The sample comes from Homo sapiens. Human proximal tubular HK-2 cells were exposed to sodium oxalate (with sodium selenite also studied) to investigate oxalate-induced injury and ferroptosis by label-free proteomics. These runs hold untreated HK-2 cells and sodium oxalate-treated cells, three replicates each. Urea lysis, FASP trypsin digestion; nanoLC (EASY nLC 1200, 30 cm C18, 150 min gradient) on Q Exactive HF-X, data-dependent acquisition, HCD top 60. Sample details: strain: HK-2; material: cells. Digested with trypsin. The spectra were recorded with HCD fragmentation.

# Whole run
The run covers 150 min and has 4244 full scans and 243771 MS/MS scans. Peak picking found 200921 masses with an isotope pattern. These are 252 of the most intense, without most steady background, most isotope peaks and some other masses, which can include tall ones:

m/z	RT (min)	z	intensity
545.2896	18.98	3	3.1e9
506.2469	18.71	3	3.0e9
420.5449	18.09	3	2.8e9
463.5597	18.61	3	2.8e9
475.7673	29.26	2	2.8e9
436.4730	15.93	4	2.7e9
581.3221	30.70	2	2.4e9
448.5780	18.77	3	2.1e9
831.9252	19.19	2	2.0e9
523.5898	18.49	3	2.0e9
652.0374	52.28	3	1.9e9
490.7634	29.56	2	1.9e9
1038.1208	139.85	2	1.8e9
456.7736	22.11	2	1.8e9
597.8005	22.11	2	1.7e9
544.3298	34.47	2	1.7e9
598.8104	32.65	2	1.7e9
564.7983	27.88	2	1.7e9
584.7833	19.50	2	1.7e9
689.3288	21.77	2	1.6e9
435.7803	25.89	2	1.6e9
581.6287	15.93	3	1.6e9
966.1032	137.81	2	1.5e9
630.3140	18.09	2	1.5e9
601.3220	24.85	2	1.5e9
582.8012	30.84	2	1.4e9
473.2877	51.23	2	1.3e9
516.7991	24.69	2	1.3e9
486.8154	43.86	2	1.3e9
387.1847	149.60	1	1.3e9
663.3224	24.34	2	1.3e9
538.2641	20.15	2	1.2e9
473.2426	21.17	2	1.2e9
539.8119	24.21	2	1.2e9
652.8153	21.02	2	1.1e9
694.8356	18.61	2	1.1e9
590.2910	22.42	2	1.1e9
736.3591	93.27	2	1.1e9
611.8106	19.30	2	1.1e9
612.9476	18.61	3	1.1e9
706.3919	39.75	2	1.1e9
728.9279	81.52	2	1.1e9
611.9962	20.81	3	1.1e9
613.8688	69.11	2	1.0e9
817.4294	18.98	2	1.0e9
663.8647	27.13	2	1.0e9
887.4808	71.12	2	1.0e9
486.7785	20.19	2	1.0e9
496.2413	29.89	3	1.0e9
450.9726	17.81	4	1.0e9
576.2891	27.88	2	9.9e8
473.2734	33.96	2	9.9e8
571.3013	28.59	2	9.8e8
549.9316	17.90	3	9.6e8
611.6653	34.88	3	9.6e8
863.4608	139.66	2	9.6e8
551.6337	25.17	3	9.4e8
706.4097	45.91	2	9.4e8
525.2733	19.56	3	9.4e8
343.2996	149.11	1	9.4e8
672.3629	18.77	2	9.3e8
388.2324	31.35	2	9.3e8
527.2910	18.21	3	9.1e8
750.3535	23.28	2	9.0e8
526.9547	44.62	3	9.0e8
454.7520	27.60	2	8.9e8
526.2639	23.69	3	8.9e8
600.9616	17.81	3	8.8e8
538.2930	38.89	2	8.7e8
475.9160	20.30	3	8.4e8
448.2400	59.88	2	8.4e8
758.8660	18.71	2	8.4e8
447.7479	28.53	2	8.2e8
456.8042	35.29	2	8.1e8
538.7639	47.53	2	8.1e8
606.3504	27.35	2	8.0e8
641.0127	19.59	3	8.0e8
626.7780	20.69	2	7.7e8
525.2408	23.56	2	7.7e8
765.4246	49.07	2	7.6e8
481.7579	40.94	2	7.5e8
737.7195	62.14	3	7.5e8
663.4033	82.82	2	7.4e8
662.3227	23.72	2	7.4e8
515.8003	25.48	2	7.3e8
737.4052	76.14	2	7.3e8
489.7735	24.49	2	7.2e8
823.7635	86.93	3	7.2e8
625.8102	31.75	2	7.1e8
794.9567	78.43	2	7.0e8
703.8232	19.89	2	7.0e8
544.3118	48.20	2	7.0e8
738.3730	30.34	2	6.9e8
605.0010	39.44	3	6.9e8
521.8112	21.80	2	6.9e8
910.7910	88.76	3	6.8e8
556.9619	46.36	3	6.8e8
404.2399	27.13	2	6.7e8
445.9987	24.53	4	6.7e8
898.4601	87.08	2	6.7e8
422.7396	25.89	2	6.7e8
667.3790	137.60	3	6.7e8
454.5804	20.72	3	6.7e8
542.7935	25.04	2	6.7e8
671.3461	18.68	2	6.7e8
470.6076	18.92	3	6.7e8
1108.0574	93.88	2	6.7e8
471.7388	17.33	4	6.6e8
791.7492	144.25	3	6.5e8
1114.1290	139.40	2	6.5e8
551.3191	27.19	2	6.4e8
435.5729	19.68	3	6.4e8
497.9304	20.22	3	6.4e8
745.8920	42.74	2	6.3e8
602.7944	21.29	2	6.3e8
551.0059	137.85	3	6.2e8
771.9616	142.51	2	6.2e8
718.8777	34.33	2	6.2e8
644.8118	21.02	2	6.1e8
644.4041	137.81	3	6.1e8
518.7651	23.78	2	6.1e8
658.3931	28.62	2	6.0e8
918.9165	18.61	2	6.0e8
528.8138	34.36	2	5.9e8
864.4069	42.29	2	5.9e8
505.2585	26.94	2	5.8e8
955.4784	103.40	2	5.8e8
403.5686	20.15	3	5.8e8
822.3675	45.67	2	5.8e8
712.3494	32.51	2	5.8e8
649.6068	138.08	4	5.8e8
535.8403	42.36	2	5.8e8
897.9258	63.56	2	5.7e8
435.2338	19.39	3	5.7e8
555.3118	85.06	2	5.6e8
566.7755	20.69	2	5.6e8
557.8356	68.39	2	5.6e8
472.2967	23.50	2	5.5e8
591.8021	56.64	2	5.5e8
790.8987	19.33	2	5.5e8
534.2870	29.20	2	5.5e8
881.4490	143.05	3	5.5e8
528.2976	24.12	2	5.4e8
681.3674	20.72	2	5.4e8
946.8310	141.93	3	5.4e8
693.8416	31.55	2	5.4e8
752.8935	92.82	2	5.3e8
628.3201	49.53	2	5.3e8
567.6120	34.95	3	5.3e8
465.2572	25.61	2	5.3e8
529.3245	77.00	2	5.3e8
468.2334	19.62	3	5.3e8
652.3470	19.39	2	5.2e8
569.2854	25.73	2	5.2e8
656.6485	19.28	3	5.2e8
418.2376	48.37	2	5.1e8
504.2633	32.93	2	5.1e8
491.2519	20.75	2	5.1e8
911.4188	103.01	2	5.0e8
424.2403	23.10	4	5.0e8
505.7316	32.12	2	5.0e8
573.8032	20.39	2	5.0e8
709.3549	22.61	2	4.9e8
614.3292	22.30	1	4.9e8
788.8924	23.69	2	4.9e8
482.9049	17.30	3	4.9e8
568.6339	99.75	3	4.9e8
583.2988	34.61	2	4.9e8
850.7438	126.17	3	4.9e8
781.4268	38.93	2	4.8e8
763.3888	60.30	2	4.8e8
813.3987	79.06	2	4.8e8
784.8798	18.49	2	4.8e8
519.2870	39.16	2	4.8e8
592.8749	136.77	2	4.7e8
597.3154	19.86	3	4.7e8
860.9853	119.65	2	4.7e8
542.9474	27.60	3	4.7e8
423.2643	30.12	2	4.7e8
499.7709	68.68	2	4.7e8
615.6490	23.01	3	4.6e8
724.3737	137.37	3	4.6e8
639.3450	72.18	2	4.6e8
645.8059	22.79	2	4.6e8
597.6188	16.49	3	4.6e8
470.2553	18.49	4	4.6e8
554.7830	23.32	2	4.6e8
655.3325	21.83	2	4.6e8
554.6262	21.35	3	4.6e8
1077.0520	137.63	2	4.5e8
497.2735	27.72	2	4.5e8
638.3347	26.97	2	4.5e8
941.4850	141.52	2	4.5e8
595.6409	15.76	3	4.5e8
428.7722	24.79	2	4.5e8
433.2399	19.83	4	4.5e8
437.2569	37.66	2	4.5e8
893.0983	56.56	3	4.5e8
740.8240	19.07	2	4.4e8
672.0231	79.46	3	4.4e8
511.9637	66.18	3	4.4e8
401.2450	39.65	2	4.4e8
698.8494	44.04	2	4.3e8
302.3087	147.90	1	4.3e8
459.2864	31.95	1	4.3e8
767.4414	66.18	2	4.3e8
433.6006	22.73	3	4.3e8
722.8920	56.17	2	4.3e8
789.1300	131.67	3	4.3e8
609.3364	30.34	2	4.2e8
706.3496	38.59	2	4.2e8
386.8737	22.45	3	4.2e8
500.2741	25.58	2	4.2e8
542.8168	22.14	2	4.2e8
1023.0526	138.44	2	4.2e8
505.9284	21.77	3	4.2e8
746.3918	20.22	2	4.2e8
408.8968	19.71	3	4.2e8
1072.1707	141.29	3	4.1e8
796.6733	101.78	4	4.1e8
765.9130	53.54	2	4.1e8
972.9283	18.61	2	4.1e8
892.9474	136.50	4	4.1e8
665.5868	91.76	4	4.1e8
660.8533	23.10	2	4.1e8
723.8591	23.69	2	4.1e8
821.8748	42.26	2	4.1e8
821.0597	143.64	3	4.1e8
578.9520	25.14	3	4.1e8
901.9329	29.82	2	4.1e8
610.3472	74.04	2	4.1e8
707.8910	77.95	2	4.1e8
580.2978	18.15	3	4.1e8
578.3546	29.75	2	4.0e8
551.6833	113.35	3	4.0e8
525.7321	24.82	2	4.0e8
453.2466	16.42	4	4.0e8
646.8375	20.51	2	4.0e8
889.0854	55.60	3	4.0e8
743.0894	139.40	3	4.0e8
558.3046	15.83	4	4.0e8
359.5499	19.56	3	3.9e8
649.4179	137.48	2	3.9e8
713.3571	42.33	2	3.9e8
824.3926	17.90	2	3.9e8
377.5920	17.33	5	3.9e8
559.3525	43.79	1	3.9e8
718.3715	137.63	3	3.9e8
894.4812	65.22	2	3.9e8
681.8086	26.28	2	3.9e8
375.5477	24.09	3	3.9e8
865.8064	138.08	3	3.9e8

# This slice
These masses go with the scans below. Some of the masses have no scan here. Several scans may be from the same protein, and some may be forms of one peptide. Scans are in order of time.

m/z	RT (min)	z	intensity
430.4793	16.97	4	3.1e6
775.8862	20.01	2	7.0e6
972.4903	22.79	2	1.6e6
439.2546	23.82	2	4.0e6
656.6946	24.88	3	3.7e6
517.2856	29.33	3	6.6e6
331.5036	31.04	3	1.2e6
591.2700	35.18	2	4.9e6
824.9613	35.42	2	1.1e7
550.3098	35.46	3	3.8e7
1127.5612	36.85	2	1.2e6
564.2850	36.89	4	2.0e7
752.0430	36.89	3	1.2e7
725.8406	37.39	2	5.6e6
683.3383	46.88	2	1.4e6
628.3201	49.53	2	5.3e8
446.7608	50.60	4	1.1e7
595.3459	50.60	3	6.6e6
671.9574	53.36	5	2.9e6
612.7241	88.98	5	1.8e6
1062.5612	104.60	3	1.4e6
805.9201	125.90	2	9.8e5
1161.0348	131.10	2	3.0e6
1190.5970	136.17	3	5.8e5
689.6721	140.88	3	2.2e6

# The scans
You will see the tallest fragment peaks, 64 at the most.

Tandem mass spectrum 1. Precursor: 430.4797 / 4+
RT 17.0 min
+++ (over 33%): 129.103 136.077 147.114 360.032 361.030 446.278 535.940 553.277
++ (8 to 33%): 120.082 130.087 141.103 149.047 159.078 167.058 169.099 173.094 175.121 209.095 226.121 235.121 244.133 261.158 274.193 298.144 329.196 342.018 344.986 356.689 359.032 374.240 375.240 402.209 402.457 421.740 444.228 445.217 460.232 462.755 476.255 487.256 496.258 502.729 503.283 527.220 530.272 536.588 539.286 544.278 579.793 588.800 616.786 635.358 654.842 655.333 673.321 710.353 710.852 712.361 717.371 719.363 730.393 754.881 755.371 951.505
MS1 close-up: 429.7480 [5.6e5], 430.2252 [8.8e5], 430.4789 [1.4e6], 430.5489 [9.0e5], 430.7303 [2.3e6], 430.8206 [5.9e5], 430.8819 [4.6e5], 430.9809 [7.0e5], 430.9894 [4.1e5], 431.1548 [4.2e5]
Ion assignments: {"147.114": "y1 +K", "261.158": "y2 +N", "374.240": "y3 +I", "503.283": "y4 +E", "717.371": "y6 +DV", "951.505": "y8 +PH", "476.255": "y8²⁺", "654.842": "y11²⁺ +NDK", "719.363": "y12²⁺ +E", "754.881": "y13²⁺ +A", "535.940": "y14³⁺ +P", "402.209": "y14⁴⁺", "673.321": "b12²⁺", "129.103": "y1-H2O", "130.087": "y1-NH3", "244.133": "y2-NH3", "588.800": "y10-H2O²⁺", "710.353": "y12-H2O²⁺", "710.852": "y12-NH3²⁺", "298.144": "internal PAE", "402.457": "y14⁴⁺ isotope"}
Match: LPAENDKPHDVEINK
Certainty: 0.99
From: Vesicle-associated membrane protein-associated protein B/C (VAPB, O95292)

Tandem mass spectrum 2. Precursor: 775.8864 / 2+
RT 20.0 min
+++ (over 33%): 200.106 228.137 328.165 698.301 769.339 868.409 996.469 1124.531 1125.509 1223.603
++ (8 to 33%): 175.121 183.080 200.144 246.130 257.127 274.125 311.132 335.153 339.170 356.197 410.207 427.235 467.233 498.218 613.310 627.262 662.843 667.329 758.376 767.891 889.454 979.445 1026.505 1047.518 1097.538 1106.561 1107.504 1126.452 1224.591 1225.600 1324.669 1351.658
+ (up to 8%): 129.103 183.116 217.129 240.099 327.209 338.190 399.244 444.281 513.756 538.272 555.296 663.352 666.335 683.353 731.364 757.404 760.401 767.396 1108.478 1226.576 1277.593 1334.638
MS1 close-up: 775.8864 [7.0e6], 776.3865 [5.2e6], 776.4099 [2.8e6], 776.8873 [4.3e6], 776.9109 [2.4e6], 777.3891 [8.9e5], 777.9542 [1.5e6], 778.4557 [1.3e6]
Ion assignments: {"175.121": "y1 +R", "335.153": "y2 +C(+57.02)", "498.218": "y3 +Y", "627.262": "y4 +E", "698.301": "y5 +A", "769.339": "y6 +A", "868.409": "y7 +V", "996.469": "y8 +Q", "1124.531": "y9 +Q", "1223.603": "y10 +V", "1351.658": "y11 +Q", "200.106": "b2 +AQ", "328.165": "b3 +Q", "427.235": "b4 +V", "555.296": "b5 +Q", "683.353": "b6 +Q", "979.445": "y8-NH3", "1107.504": "y9-NH3", "1334.638": "y11-NH3", "667.329": "y11-H2O²⁺", "731.364": "y12-H2O²⁺", "183.080": "b2-NH3", "410.207": "b4-NH3", "538.272": "b5-NH3", "200.144": "internal QV-CO", "228.137": "internal QV", "257.127": "internal QQ", "356.197": "internal QQV"}
Match: AQQVQQVAAEYC(+57.02)R
Certainty: 0.99
From: Probable ATP-dependent RNA helicase DDX5 (DDX5, P17844)

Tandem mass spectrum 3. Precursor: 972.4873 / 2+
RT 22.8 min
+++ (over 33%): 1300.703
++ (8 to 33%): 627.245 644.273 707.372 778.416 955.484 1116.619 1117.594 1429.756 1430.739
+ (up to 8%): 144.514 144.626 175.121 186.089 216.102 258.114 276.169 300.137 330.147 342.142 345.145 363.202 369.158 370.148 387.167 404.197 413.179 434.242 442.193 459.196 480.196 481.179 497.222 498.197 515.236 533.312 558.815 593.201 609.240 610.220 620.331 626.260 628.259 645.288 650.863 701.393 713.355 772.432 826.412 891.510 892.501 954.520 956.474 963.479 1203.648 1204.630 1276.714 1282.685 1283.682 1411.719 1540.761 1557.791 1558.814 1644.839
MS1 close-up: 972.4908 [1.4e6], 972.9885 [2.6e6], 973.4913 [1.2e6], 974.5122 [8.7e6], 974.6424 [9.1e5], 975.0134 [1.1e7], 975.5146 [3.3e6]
Ion assignments: {"175.121": "y1 +R", "276.169": "y2 +T", "363.202": "y3 +S", "434.242": "y4 +A", "533.312": "y5 +V", "707.372": "y7 +SS", "778.416": "y8 +A", "891.510": "y9 +L", "1116.619": "y11 +PQ", "558.815": "y11²⁺", "1203.648": "y12 +S", "1300.703": "y13 +P", "650.863": "y13²⁺", "1429.756": "y14 +E", "1557.791": "y15 +Q", "1644.839": "y16 +S", "186.089": "b2 +AN", "300.137": "b3 +N", "387.167": "b4 +S", "515.236": "b5 +Q", "644.273": "b6 +E", "1282.685": "y13-H2O", "1283.682": "y13-NH3", "1411.719": "y14-H2O", "1540.761": "y15-NH3", "369.158": "b4-H2O", "497.222": "b5-H2O", "498.197": "b5-NH3", "626.260": "b6-H2O", "627.245": "b6-NH3", "963.479": "prec-H2O²⁺", "216.102": "internal SQ", "258.114": "internal QE", "330.147": "internal NSQ", "345.145": "internal SQE"}
Match: ANNSQEPSPQLASSVASTR
Certainty: 0.99
From: PDZ and LIM domain protein 5 (PDLIM5, Q96HC4)

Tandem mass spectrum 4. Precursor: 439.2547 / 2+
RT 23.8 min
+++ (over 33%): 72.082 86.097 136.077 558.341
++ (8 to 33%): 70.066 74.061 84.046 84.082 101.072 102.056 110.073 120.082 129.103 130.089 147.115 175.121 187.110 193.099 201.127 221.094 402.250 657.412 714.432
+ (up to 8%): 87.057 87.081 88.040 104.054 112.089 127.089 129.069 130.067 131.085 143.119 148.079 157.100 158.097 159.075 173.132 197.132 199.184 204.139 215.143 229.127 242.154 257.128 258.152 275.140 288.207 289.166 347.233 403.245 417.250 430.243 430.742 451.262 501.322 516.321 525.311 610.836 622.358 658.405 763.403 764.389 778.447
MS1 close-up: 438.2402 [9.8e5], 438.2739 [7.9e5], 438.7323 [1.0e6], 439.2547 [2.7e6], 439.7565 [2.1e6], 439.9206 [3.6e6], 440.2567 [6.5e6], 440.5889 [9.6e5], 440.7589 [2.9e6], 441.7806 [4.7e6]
Ion assignments: {"175.121": "y1 +R", "289.166": "y2 +N", "402.250": "y3 +L", "501.322": "y4 +V", "558.341": "y5 +G", "657.412": "y6 +V", "714.432": "y7 +G", "221.094": "b2 +YG", "158.097": "y1-NH3", "193.099": "a2", "430.243": "prec-H2O²⁺", "430.742": "prec-NH3²⁺", "129.103": "internal GV-CO", "157.100": "internal GV", "72.082": "imm V", "86.097": "imm L/I", "87.057": "imm N", "112.089": "imm R-NH3", "136.077": "imm Y"}
Match: YGVGVLNR
Certainty: 0.99
From: Heat shock 70 kDa protein 12A (HSPA12A, O43301) (or a close relative)

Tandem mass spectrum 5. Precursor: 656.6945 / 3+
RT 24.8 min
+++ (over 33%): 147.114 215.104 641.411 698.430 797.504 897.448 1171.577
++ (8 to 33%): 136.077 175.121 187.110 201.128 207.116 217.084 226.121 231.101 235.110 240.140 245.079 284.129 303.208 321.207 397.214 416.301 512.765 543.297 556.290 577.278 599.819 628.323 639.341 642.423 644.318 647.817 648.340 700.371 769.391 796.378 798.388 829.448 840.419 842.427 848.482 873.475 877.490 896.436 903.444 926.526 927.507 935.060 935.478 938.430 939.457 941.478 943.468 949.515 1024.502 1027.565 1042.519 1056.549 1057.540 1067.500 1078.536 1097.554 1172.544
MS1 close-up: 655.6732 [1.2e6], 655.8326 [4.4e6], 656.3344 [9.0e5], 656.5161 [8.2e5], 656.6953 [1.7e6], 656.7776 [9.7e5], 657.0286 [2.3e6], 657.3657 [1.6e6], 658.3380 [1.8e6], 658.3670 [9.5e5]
Ion assignments: {"147.114": "y1 +K", "303.208": "y3 +GV", "641.411": "y6 +PQI", "321.207": "y6²⁺", "698.430": "y7 +G", "797.504": "y8 +V", "926.526": "y9 +E", "1027.565": "y10 +T", "877.490": "y17²⁺", "215.104": "b2 +VD", "543.297": "b5 +ATR", "769.391": "b7 +PE", "840.419": "b8 +A", "941.478": "b9 +T", "1042.519": "b10 +T", "1171.577": "b11 +E", "1024.502": "b10-H2O", "512.765": "b10-H2O²⁺", "577.278": "b11-H2O²⁺", "187.110": "a2"}
Match: VDATRPEATTEVGPQIGVK
Certainty: 0.99
From: Msx2-interacting protein (SPEN, Q96T58)

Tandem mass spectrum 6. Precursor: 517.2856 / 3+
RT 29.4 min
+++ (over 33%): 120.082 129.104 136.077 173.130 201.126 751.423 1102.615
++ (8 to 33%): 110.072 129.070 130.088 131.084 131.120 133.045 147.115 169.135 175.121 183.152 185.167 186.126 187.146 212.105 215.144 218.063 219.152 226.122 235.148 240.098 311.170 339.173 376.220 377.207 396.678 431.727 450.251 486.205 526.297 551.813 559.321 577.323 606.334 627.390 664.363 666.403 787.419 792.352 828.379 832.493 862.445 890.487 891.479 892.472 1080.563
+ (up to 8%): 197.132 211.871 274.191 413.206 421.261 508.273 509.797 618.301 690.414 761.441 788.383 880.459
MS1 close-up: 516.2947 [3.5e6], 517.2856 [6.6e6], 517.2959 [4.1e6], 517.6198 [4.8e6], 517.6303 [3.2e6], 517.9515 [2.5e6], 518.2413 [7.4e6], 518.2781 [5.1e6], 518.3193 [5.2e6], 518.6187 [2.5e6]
Ion assignments: {"147.115": "y1 +K", "526.297": "y4 +HEL", "751.423": "y6 +PQ", "880.459": "y7 +E", "1080.563": "y9 +SL", "129.104": "y1-H2O", "130.088": "y1-NH3", "862.445": "y7-H2O", "431.727": "y7-H2O²⁺", "240.098": "b2-H2O", "339.173": "b3-H2O", "110.072": "imm H"}
Match: EQVLSLEPQHELK
Certainty: 0.85
From: Vesicle-associated membrane protein-associated protein B/C (VAPB, O95292)

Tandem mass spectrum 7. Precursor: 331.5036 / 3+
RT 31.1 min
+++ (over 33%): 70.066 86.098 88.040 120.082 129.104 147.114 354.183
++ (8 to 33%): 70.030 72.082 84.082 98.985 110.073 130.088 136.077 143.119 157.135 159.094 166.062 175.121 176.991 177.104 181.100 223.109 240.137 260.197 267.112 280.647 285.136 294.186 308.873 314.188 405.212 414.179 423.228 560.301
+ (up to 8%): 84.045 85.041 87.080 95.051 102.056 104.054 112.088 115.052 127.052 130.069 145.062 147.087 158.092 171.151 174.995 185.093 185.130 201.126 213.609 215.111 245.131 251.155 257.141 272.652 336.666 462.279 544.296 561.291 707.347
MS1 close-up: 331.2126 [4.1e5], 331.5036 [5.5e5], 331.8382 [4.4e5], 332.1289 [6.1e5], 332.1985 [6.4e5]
Ion assignments: {"147.114": "y1 +K", "294.186": "y2 +F", "423.228": "y3 +E", "280.647": "y4²⁺ +H", "354.183": "y5²⁺ +F", "129.104": "y1-H2O", "130.088": "y1-NH3", "405.212": "y3-H2O", "88.040": "a1", "145.062": "a2", "257.141": "internal FH-CO", "267.112": "internal HE", "285.136": "internal FH", "414.179": "internal FHE", "84.045": "imm E-H2O", "84.082": "imm K-NH3", "86.098": "imm L/I", "102.056": "imm E", "110.073": "imm H", "120.082": "imm F"}
Match: DGLFHEFK
Certainty: 0.99
From: Msx2-interacting protein (SPEN, Q96T58) (or a close relative)

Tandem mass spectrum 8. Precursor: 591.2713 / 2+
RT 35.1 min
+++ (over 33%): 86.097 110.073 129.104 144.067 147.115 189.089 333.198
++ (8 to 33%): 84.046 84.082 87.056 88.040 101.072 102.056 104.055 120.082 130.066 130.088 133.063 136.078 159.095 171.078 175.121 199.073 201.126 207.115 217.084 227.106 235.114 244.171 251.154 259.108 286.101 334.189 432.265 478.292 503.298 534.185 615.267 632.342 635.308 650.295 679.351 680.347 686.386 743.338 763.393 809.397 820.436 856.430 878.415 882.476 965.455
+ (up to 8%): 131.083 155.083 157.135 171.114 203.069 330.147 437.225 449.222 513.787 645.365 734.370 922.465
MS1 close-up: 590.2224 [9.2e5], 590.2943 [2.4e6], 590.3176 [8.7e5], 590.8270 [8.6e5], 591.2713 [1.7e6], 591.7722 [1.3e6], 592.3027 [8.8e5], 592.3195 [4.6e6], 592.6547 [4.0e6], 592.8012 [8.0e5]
Ion assignments: {"147.115": "y1 +K", "333.198": "y2 +W", "432.265": "y3 +V", "503.298": "y4 +A", "632.342": "y5 +E", "763.393": "y6 +M", "878.415": "y7 +D", "965.455": "y8 +S", "217.084": "b2 +DT", "129.104": "y1-H2O", "130.088": "y1-NH3", "199.073": "b2-H2O", "286.101": "b3-H2O", "88.040": "a1", "189.089": "a2", "84.046": "imm E-H2O", "84.082": "imm K-NH3", "102.056": "imm E", "104.055": "imm M", "159.095": "imm W"}
Match: DTSDMEAVWK
Certainty: 0.99
From: Vesicle-associated membrane protein-associated protein B/C (VAPB, O95292)

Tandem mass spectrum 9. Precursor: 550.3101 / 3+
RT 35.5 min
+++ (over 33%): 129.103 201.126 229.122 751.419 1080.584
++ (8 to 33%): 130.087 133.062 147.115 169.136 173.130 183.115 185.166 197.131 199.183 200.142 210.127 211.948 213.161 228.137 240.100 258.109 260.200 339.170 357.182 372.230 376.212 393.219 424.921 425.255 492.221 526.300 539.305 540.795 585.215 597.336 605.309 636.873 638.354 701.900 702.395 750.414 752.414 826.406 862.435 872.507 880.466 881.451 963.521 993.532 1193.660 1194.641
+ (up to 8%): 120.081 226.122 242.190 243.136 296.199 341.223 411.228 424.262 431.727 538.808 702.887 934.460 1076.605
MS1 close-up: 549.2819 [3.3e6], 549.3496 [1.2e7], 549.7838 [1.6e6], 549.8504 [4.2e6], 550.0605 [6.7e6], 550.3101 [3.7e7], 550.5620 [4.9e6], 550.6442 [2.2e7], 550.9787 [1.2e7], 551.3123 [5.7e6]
Compared with scan 6, this peptide measures about 99.07 Da heavier. Recurring here: that scan's y1, y4, y6, y7 and y9.
Ion assignments: {"147.115": "y1 +K", "260.200": "y2 +L", "526.300": "y4 +HE", "751.419": "y6 +PQ", "376.212": "y6²⁺", "880.466": "y7 +E", "1080.584": "y9 +SL", "540.795": "y9²⁺", "1193.660": "y10 +L", "597.336": "y10²⁺", "229.122": "b2 +VE", "357.182": "b3 +Q", "129.103": "y1-H2O", "130.087": "y1-NH3", "242.190": "y2-H2O", "431.727": "y7-H2O²⁺", "701.900": "y12-H2O²⁺", "702.395": "y12-NH3²⁺", "339.170": "b3-H2O", "638.354": "b6-H2O", "201.126": "a2", "185.166": "internal VL-CO", "200.142": "internal QV-CO", "213.161": "internal VL", "226.122": "internal PQ", "228.137": "internal QV", "243.136": "internal LE", "341.223": "internal QVL", "605.309": "internal PQHEL"}
Match: VEQVLSLEPQHELK
Certainty: 0.99
From: Vesicle-associated membrane protein-associated protein B/C (VAPB, O95292)

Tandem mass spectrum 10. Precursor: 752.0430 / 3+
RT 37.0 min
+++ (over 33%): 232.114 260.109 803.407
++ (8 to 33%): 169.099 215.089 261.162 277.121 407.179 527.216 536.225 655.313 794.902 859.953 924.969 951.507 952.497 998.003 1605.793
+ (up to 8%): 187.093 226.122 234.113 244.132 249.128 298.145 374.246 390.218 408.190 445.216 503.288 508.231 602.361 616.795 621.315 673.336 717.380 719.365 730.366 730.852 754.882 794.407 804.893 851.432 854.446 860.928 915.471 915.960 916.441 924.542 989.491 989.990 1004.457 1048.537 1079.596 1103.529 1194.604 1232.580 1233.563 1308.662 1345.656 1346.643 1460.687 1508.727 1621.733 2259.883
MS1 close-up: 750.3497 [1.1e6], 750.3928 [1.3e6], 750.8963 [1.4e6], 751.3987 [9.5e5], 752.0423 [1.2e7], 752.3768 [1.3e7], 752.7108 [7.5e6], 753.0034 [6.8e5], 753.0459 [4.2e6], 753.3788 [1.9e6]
Compared with scan 1, the neutral mass is about 535.22 Da heavier. Shared peaks include that scan's y2, y3, y4, y6, y8, y12²⁺ and y13²⁺.
Ion assignments: {"261.162": "y2 +NK", "374.246": "y3 +I", "503.288": "y4 +E", "602.361": "y5 +V", "717.380": "y6 +D", "854.446": "y7 +H", "951.507": "y8 +P", "1079.596": "y9 +K", "1194.604": "y10 +D", "1308.662": "y11 +N", "719.365": "y12²⁺ +E", "1508.727": "y13 +A", "754.882": "y13²⁺", "1605.793": "y14 +P", "803.407": "y14²⁺", "859.953": "y15²⁺ +L", "998.003": "y17²⁺ +FE", "260.109": "b2 +C(+57.02)V", "407.179": "b3 +F", "536.225": "b4 +E", "244.132": "y2-NH3", "794.407": "y14-H2O²⁺", "794.902": "y14-NH3²⁺", "851.432": "y15-NH3²⁺", "915.471": "y16-H2O²⁺", "915.960": "y16-NH3²⁺", "989.491": "y17-NH3²⁺", "232.114": "a2", "508.231": "a4", "169.099": "internal PA", "249.128": "internal FE-CO", "277.121": "internal FE", "298.145": "internal PAE", "527.216": "internal PAEND", "655.313": "internal PAENDK", "989.990": "y17-NH3²⁺ isotope"}
Match: C(+57.02)VFELPAENDKPHDVEINK
Certainty: 0.99
From: Vesicle-associated membrane protein-associated protein B/C (VAPB, O95292)

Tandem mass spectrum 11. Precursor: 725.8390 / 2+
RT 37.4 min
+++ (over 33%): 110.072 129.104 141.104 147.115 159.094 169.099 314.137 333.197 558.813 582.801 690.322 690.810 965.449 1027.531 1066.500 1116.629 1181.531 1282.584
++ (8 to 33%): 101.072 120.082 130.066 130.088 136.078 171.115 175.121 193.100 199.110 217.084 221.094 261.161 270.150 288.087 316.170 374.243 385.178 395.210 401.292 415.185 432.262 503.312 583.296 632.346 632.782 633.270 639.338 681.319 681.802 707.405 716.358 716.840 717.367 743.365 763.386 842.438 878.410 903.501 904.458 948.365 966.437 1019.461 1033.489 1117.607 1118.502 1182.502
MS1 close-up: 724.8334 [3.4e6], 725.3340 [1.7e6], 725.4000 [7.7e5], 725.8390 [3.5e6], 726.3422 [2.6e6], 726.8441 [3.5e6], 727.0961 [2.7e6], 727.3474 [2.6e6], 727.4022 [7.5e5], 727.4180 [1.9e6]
Compared with scan 8, the neutral mass is about 269.14 Da heavier. Recurring here: that scan's y1, y2, y3, y5, y6, y7 and y8.
Ion assignments: {"147.115": "y1 +K", "333.197": "y2 +W", "432.262": "y3 +V", "503.312": "y4 +A", "632.346": "y5 +E", "763.386": "y6 +M", "878.410": "y7 +D", "965.449": "y8 +S", "1066.500": "y9 +T", "1181.531": "y10 +D", "1282.584": "y11 +T", "690.322": "y12²⁺ +P", "169.099": "b2 +AP", "270.150": "b3 +T", "385.178": "b4 +D", "948.365": "b9", "1118.502": "b11 +AV", "129.104": "y1-H2O", "130.088": "y1-NH3", "316.170": "y2-NH3", "632.782": "y11-H2O²⁺", "633.270": "y11-NH3²⁺", "681.319": "y12-H2O²⁺", "681.802": "y12-NH3²⁺", "141.104": "a2", "716.840": "prec-H2O²⁺", "171.115": "internal AV", "199.110": "internal PT", "217.084": "internal TD", "314.137": "internal PTD", "415.185": "internal PTDT", "159.094": "imm W"}
Match: APTDTSDMEAVWK
Certainty: 0.99
From: Vesicle-associated membrane protein-associated protein B/C (VAPB, O95292)

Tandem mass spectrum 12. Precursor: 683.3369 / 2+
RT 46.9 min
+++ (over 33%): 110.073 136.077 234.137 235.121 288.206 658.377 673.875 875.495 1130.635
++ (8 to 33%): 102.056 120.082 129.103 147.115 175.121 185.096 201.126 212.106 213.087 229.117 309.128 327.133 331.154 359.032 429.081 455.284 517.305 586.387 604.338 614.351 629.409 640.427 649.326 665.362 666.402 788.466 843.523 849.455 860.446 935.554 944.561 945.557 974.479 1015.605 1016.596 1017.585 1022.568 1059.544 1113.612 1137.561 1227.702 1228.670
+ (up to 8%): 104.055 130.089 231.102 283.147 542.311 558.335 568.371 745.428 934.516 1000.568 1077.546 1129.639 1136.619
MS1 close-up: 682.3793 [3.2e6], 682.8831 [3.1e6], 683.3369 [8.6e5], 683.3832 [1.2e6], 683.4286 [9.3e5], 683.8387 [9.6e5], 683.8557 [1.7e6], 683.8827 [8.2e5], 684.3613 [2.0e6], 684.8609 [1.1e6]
Ion assignments: {"175.121": "y1 +R", "658.377": "y5", "860.446": "y7 +SD", "974.479": "y8 +N", "1137.561": "y9 +Y", "229.117": "b2 +DI", "201.126": "a2", "136.077": "imm Y"}
Match: DIYNSDPLIC(+57.02)R
Certainty: 0.80
From: Monoglyceride lipase (MGLL, Q99685), if the peptide is right

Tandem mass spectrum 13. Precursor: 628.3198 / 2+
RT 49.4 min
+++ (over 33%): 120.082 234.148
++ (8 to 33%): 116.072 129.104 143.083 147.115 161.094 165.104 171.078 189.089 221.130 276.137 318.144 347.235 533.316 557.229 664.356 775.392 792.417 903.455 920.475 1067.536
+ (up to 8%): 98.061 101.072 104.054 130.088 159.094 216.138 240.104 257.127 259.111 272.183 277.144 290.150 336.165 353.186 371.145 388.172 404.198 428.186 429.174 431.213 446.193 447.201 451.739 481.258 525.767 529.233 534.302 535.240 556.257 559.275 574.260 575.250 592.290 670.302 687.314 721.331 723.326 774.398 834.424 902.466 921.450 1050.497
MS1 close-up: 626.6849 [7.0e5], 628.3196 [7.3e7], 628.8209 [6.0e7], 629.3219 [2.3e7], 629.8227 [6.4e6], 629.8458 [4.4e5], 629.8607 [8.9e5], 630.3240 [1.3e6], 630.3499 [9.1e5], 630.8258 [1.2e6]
Ion assignments: none made
Match: no reliable match

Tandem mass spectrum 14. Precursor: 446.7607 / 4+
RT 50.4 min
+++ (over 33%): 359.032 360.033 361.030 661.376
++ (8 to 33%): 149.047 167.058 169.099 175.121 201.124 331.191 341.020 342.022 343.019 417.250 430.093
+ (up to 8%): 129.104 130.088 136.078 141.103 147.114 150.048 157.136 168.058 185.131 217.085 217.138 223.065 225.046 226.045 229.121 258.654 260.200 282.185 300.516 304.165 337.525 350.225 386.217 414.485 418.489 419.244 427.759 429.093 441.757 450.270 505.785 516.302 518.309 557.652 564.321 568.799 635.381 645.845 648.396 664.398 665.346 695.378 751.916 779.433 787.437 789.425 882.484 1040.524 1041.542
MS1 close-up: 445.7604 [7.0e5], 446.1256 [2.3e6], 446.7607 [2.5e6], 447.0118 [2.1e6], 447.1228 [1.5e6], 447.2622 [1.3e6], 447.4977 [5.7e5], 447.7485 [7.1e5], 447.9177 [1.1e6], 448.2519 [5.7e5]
Ion assignments: {"175.121": "y1 +R", "304.165": "y2 +E", "417.250": "y3 +L", "564.321": "y4 +F", "661.376": "y5 +P", "331.191": "y5²⁺", "789.425": "y6 +Q", "645.845": "y10²⁺", "695.378": "y11²⁺ +V", "751.916": "y12²⁺ +I", "787.437": "y13²⁺ +A", "557.652": "y14³⁺ +P", "418.489": "y14⁴⁺", "282.185": "b3 +LPA", "386.217": "y6-H2O²⁺", "568.799": "y9-NH3²⁺", "350.225": "internal IVH"}
Match: LPAIVHINHQPFLER
Certainty: 0.99
From: Probable ATP-dependent RNA helicase DDX5 (DDX5, P17844)

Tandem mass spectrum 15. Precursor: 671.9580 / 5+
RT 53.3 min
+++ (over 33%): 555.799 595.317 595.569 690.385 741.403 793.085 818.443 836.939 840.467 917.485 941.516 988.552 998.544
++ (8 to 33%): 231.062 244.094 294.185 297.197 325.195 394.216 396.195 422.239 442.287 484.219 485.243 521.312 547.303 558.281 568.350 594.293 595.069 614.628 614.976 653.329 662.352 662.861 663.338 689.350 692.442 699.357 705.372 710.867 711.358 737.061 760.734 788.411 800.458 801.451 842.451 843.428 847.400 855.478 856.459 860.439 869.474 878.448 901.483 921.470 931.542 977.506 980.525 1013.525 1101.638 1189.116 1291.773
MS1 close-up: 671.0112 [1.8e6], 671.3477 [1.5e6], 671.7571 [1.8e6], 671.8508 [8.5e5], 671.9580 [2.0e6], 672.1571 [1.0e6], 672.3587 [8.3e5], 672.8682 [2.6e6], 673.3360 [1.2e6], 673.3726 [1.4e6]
Ion assignments: {"442.287": "y4", "692.442": "y6 +HL", "855.478": "y7 +Y", "788.411": "y13²⁺", "836.939": "y14²⁺ +P", "558.281": "y14³⁺", "699.357": "y18³⁺", "737.061": "y19³⁺ +L", "760.734": "y20³⁺ +A", "1189.116": "y21²⁺ +P", "793.085": "y21³⁺", "485.243": "b5", "653.329": "b7 +PA", "878.448": "b10 +PAG", "977.506": "b11 +V", "860.439": "b10-H2O", "394.216": "internal PQPA"}
Match: ASTPQPAPAGVPALASQHPPEEEVHYHLPVAR isolated at M+2
Certainty: 0.90
From: Msx2-interacting protein (SPEN, Q96T58)

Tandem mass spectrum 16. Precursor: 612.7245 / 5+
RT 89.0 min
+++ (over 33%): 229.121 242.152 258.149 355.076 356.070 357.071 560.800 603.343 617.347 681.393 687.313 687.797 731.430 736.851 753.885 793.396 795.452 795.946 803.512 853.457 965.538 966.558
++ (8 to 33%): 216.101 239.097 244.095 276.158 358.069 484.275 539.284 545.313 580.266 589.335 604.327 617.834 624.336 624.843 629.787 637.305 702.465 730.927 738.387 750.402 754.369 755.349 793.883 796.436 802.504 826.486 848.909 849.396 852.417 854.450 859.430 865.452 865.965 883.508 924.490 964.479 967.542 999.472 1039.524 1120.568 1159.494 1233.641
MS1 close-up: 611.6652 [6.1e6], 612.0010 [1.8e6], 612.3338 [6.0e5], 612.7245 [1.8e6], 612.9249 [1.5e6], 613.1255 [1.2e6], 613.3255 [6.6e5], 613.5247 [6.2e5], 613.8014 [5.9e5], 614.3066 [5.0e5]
Ion assignments: {"276.158": "y2 +EK", "999.472": "y8", "1159.494": "y9 +C(+57.02)", "580.266": "y9²⁺", "629.787": "y10²⁺ +V", "687.313": "y11²⁺ +D", "736.851": "y12²⁺ +V", "859.430": "y22³⁺", "242.152": "b3 +IGA", "484.275": "b5 +LE", "1120.568": "b11", "560.800": "b11²⁺", "1233.641": "b12 +I", "258.149": "y2-H2O", "848.909": "y14-NH3²⁺"}
Match: IGALELSANHNILQIVDVC(+57.02)HDVEKDEK
Certainty: 0.90
From: Probable ATP-dependent RNA helicase DDX5 (DDX5, P17844)

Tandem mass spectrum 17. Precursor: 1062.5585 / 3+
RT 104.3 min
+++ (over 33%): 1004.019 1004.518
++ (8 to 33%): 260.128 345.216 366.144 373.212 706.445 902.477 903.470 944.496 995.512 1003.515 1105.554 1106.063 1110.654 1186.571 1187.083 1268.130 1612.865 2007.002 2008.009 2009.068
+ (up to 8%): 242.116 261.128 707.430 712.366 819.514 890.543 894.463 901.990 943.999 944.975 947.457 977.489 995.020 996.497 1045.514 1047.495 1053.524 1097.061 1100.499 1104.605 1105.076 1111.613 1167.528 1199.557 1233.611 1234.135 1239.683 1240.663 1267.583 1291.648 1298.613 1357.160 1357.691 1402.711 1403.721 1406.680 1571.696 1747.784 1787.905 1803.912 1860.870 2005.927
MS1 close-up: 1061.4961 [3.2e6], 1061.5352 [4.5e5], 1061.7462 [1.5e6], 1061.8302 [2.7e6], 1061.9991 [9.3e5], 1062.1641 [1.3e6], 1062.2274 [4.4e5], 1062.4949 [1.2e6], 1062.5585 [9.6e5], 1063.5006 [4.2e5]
Ion assignments: none made
Match: unassigned

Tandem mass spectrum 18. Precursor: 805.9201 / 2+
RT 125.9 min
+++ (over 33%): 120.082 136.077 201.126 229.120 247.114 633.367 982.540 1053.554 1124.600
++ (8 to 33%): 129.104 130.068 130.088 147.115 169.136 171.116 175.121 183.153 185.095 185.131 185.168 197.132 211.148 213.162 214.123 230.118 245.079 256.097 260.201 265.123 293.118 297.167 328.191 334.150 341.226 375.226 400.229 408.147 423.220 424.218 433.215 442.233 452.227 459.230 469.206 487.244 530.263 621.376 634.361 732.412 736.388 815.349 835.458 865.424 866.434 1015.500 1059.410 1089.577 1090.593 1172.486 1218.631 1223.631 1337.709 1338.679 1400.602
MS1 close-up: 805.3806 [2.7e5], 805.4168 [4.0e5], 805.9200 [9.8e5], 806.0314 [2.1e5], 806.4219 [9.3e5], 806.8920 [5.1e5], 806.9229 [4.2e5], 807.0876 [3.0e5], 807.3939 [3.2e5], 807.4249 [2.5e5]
Ion assignments: {"147.115": "y1 +K", "260.201": "y2 +I", "375.226": "y3 +D", "736.388": "y6 +DFV", "835.458": "y7 +V", "982.540": "y8 +F", "1053.554": "y9 +A", "1124.600": "y10 +A", "1337.709": "y13 +GGV", "129.104": "y1-H2O", "130.088": "y1-NH3", "256.097": "b3-H2O", "469.206": "b6-H2O", "120.082": "imm F"}
Match: GSEGGVAAFVDFVDIK
Certainty: 0.99
From: Msx2-interacting protein (SPEN, Q96T58)

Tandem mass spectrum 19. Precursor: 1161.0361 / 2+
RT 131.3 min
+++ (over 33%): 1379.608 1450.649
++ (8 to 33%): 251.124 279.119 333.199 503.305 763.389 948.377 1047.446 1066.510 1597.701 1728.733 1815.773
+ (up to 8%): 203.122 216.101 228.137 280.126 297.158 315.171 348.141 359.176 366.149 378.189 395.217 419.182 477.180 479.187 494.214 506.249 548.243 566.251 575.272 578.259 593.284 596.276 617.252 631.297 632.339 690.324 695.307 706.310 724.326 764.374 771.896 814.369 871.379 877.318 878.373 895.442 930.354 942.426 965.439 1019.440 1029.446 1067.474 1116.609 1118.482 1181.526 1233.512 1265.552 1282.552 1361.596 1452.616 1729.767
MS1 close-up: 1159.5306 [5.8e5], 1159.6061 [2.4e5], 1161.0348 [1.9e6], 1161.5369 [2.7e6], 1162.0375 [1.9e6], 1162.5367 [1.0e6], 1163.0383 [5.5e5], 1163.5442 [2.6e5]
Compared with scan 11, this peptide measures about 870.39 Da heavier. Shared peaks include scan 11's y2, y4, y5, y6, y8, y9, y10 and y12²⁺.
Ion assignments: {"333.199": "y2 +WK", "503.305": "y4 +AV", "632.339": "y5 +E", "763.389": "y6 +M", "965.439": "y8 +SD", "1066.510": "y9 +T", "1181.526": "y10 +D", "1282.552": "y11 +T", "1379.608": "y12 +P", "690.324": "y12²⁺", "1450.649": "y13 +A", "1597.701": "y14 +F", "1728.733": "y15 +M", "1815.773": "y16 +S", "279.119": "b2 +FM", "378.189": "b3 +V", "506.249": "b4 +Q", "593.284": "b5 +S", "724.326": "b6 +M", "871.379": "b7 +F", "942.426": "b8 +A", "1265.552": "y11-NH3", "1361.596": "y12-H2O", "575.272": "b5-H2O", "706.310": "b6-H2O", "251.124": "a2", "216.101": "internal QS", "228.137": "internal VQ", "297.158": "internal VQS-H2O", "315.171": "internal VQS", "348.141": "internal SMF-H2O", "359.176": "internal MVQ", "366.149": "internal SMF", "494.214": "internal QSMF"}
Match: FMVQSMFAPTDTSDMEAVWK
Certainty: 0.99
From: Vesicle-associated membrane protein-associated protein B/C (VAPB, O95292)

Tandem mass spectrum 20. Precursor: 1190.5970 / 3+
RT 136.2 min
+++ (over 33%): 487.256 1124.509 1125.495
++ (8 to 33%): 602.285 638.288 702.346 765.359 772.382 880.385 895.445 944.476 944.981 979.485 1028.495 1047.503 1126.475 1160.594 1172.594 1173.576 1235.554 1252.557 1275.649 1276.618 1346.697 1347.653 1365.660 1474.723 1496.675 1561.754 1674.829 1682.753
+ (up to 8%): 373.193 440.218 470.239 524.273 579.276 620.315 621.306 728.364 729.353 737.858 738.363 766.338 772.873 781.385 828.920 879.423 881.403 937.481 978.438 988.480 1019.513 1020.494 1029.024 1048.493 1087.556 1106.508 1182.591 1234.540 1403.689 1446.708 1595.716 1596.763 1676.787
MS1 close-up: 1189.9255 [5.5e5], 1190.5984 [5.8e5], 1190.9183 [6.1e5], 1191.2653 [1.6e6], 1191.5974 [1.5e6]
Ion assignments: {"487.256": "y4", "602.285": "y5 +D", "765.359": "y6 +Y", "880.385": "y7 +D", "1124.509": "y9 +PF", "1252.557": "y10 +Q", "1365.660": "y11 +L", "1496.675": "y12 +M", "1595.716": "y13 +V", "1682.753": "y14 +S", "1048.493": "y18²⁺", "579.276": "b4", "1047.503": "b9", "1160.594": "b10 +I", "1275.649": "b11 +D", "1403.689": "b13 +AG", "702.346": "b13²⁺", "1474.723": "b14 +A", "737.858": "b14²⁺", "1561.754": "b15 +S", "781.385": "b15²⁺", "1674.829": "b16 +I", "944.476": "b18²⁺ +NV", "1106.508": "y9-H2O", "1234.540": "y10-H2O", "1235.554": "y10-NH3", "1347.653": "y11-H2O", "729.353": "b14-NH3²⁺", "772.382": "b15-H2O²⁺", "772.873": "b15-NH3²⁺", "828.920": "b16-H2O²⁺", "979.485": "b19-NH3²⁺", "1029.024": "b20-NH3²⁺", "1019.513": "a9", "373.193": "internal MLQ", "738.363": "b14²⁺ isotope", "944.981": "b18²⁺ isotope"}
Match: YC(+57.02)VRPNSGIIDAGASINVSVMLQPFDYDPNEK
Certainty: 0.90
From: Vesicle-associated membrane protein-associated protein B/C (VAPB, O95292)

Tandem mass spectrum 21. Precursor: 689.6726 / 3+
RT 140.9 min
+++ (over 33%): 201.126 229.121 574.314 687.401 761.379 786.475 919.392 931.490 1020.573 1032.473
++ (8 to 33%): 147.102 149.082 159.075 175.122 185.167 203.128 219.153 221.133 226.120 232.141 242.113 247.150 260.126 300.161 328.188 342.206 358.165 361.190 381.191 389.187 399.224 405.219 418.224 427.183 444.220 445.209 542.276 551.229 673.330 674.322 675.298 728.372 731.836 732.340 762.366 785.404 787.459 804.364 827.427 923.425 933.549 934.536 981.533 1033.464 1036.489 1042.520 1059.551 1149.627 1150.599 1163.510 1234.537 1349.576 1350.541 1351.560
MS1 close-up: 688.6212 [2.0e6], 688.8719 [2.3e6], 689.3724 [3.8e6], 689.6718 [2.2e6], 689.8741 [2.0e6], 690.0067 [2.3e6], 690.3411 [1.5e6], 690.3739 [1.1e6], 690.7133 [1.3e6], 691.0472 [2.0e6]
Ion assignments: {"175.122": "y1 +R", "405.219": "y3 +TE", "542.276": "y4 +H", "804.364": "y6 +MM", "919.392": "y7 +D", "1032.473": "y8 +L", "1163.510": "y9 +M", "1234.537": "y10 +A", "1349.576": "y11 +D", "675.298": "y11²⁺", "731.836": "y12²⁺ +I", "159.075": "b2 +TG", "260.126": "b3 +T", "242.113": "b3-H2O", "389.187": "b4-H2O", "300.161": "internal IDA", "328.188": "internal VID", "732.340": "y12²⁺ isotope"}
Match: TGTFVVIDAMLDMMHTER
Certainty: 0.99
From: Receptor-type tyrosine-protein phosphatase alpha (PTPRA, P18433)

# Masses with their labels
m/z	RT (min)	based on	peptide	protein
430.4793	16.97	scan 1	LPAENDKPHDVEINK	VAPB
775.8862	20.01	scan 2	AQQVQQVAAEYC(+57.02)R	DDX5
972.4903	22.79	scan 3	ANNSQEPSPQLASSVASTR	PDLIM5
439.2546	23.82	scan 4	YGVGVLNR	HSPA12A (or a close relative)
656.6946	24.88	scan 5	VDATRPEATTEVGPQIGVK	SPEN
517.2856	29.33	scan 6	EQVLSLEPQHELK	VAPB
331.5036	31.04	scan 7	DGLFHEFK	SPEN (or a close relative)
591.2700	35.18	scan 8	DTSDMEAVWK	VAPB
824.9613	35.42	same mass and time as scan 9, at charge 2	VEQVLSLEPQHELK	VAPB
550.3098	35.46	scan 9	VEQVLSLEPQHELK	VAPB
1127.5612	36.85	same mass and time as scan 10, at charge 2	C(+57.02)VFELPAENDKPHDVEINK	VAPB
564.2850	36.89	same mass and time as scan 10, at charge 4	C(+57.02)VFELPAENDKPHDVEINK	VAPB
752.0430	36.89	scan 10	C(+57.02)VFELPAENDKPHDVEINK	VAPB
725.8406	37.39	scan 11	APTDTSDMEAVWK	VAPB
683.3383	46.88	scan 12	DIYNSDPLIC(+57.02)R (uncertain)	MGLL, if the peptide is right
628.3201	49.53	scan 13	unknown	-
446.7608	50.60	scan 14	LPAIVHINHQPFLER	DDX5
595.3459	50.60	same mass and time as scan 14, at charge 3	LPAIVHINHQPFLER	DDX5
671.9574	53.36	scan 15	ASTPQPAPAGVPALASQHPPEEEVHYHLPVAR isolated at M+2	SPEN
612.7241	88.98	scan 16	IGALELSANHNILQIVDVC(+57.02)HDVEKDEK	DDX5
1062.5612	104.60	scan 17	unknown	-
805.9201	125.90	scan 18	GSEGGVAAFVDFVDIK	SPEN
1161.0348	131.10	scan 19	FMVQSMFAPTDTSDMEAVWK	VAPB
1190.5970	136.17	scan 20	YC(+57.02)VRPNSGIIDAGASINVSVMLQPFDYDPNEK	VAPB
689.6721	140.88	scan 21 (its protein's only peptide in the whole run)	TGTFVVIDAMLDMMHTER	PTPRA (rests on one peptide)

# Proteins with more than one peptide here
- Scans 1, 6, 8, 9, 10, 11, 19 and 20: 8 peptides of Vesicle-associated membrane protein-associated protein B/C (VAPB, O95292). These scans cover residues 4-17, 52-83, 88-107 and 121-139 of its 243 residues.
- Scans 2, 14 and 16: 3 peptides of Probable ATP-dependent RNA helicase DDX5 (DDX5, P17844). These scans cover residues 150-164, 180-192 and 302-328 of its 614 residues.
- Scans 5, 7, 15 and 18: 4 peptides of Msx2-interacting protein (SPEN, Q96T58). These scans cover residues 42-57, 353-360, 2006-2024 and 3137-3168 of its 3664 residues. 1 of the peptides could also come from a close relative.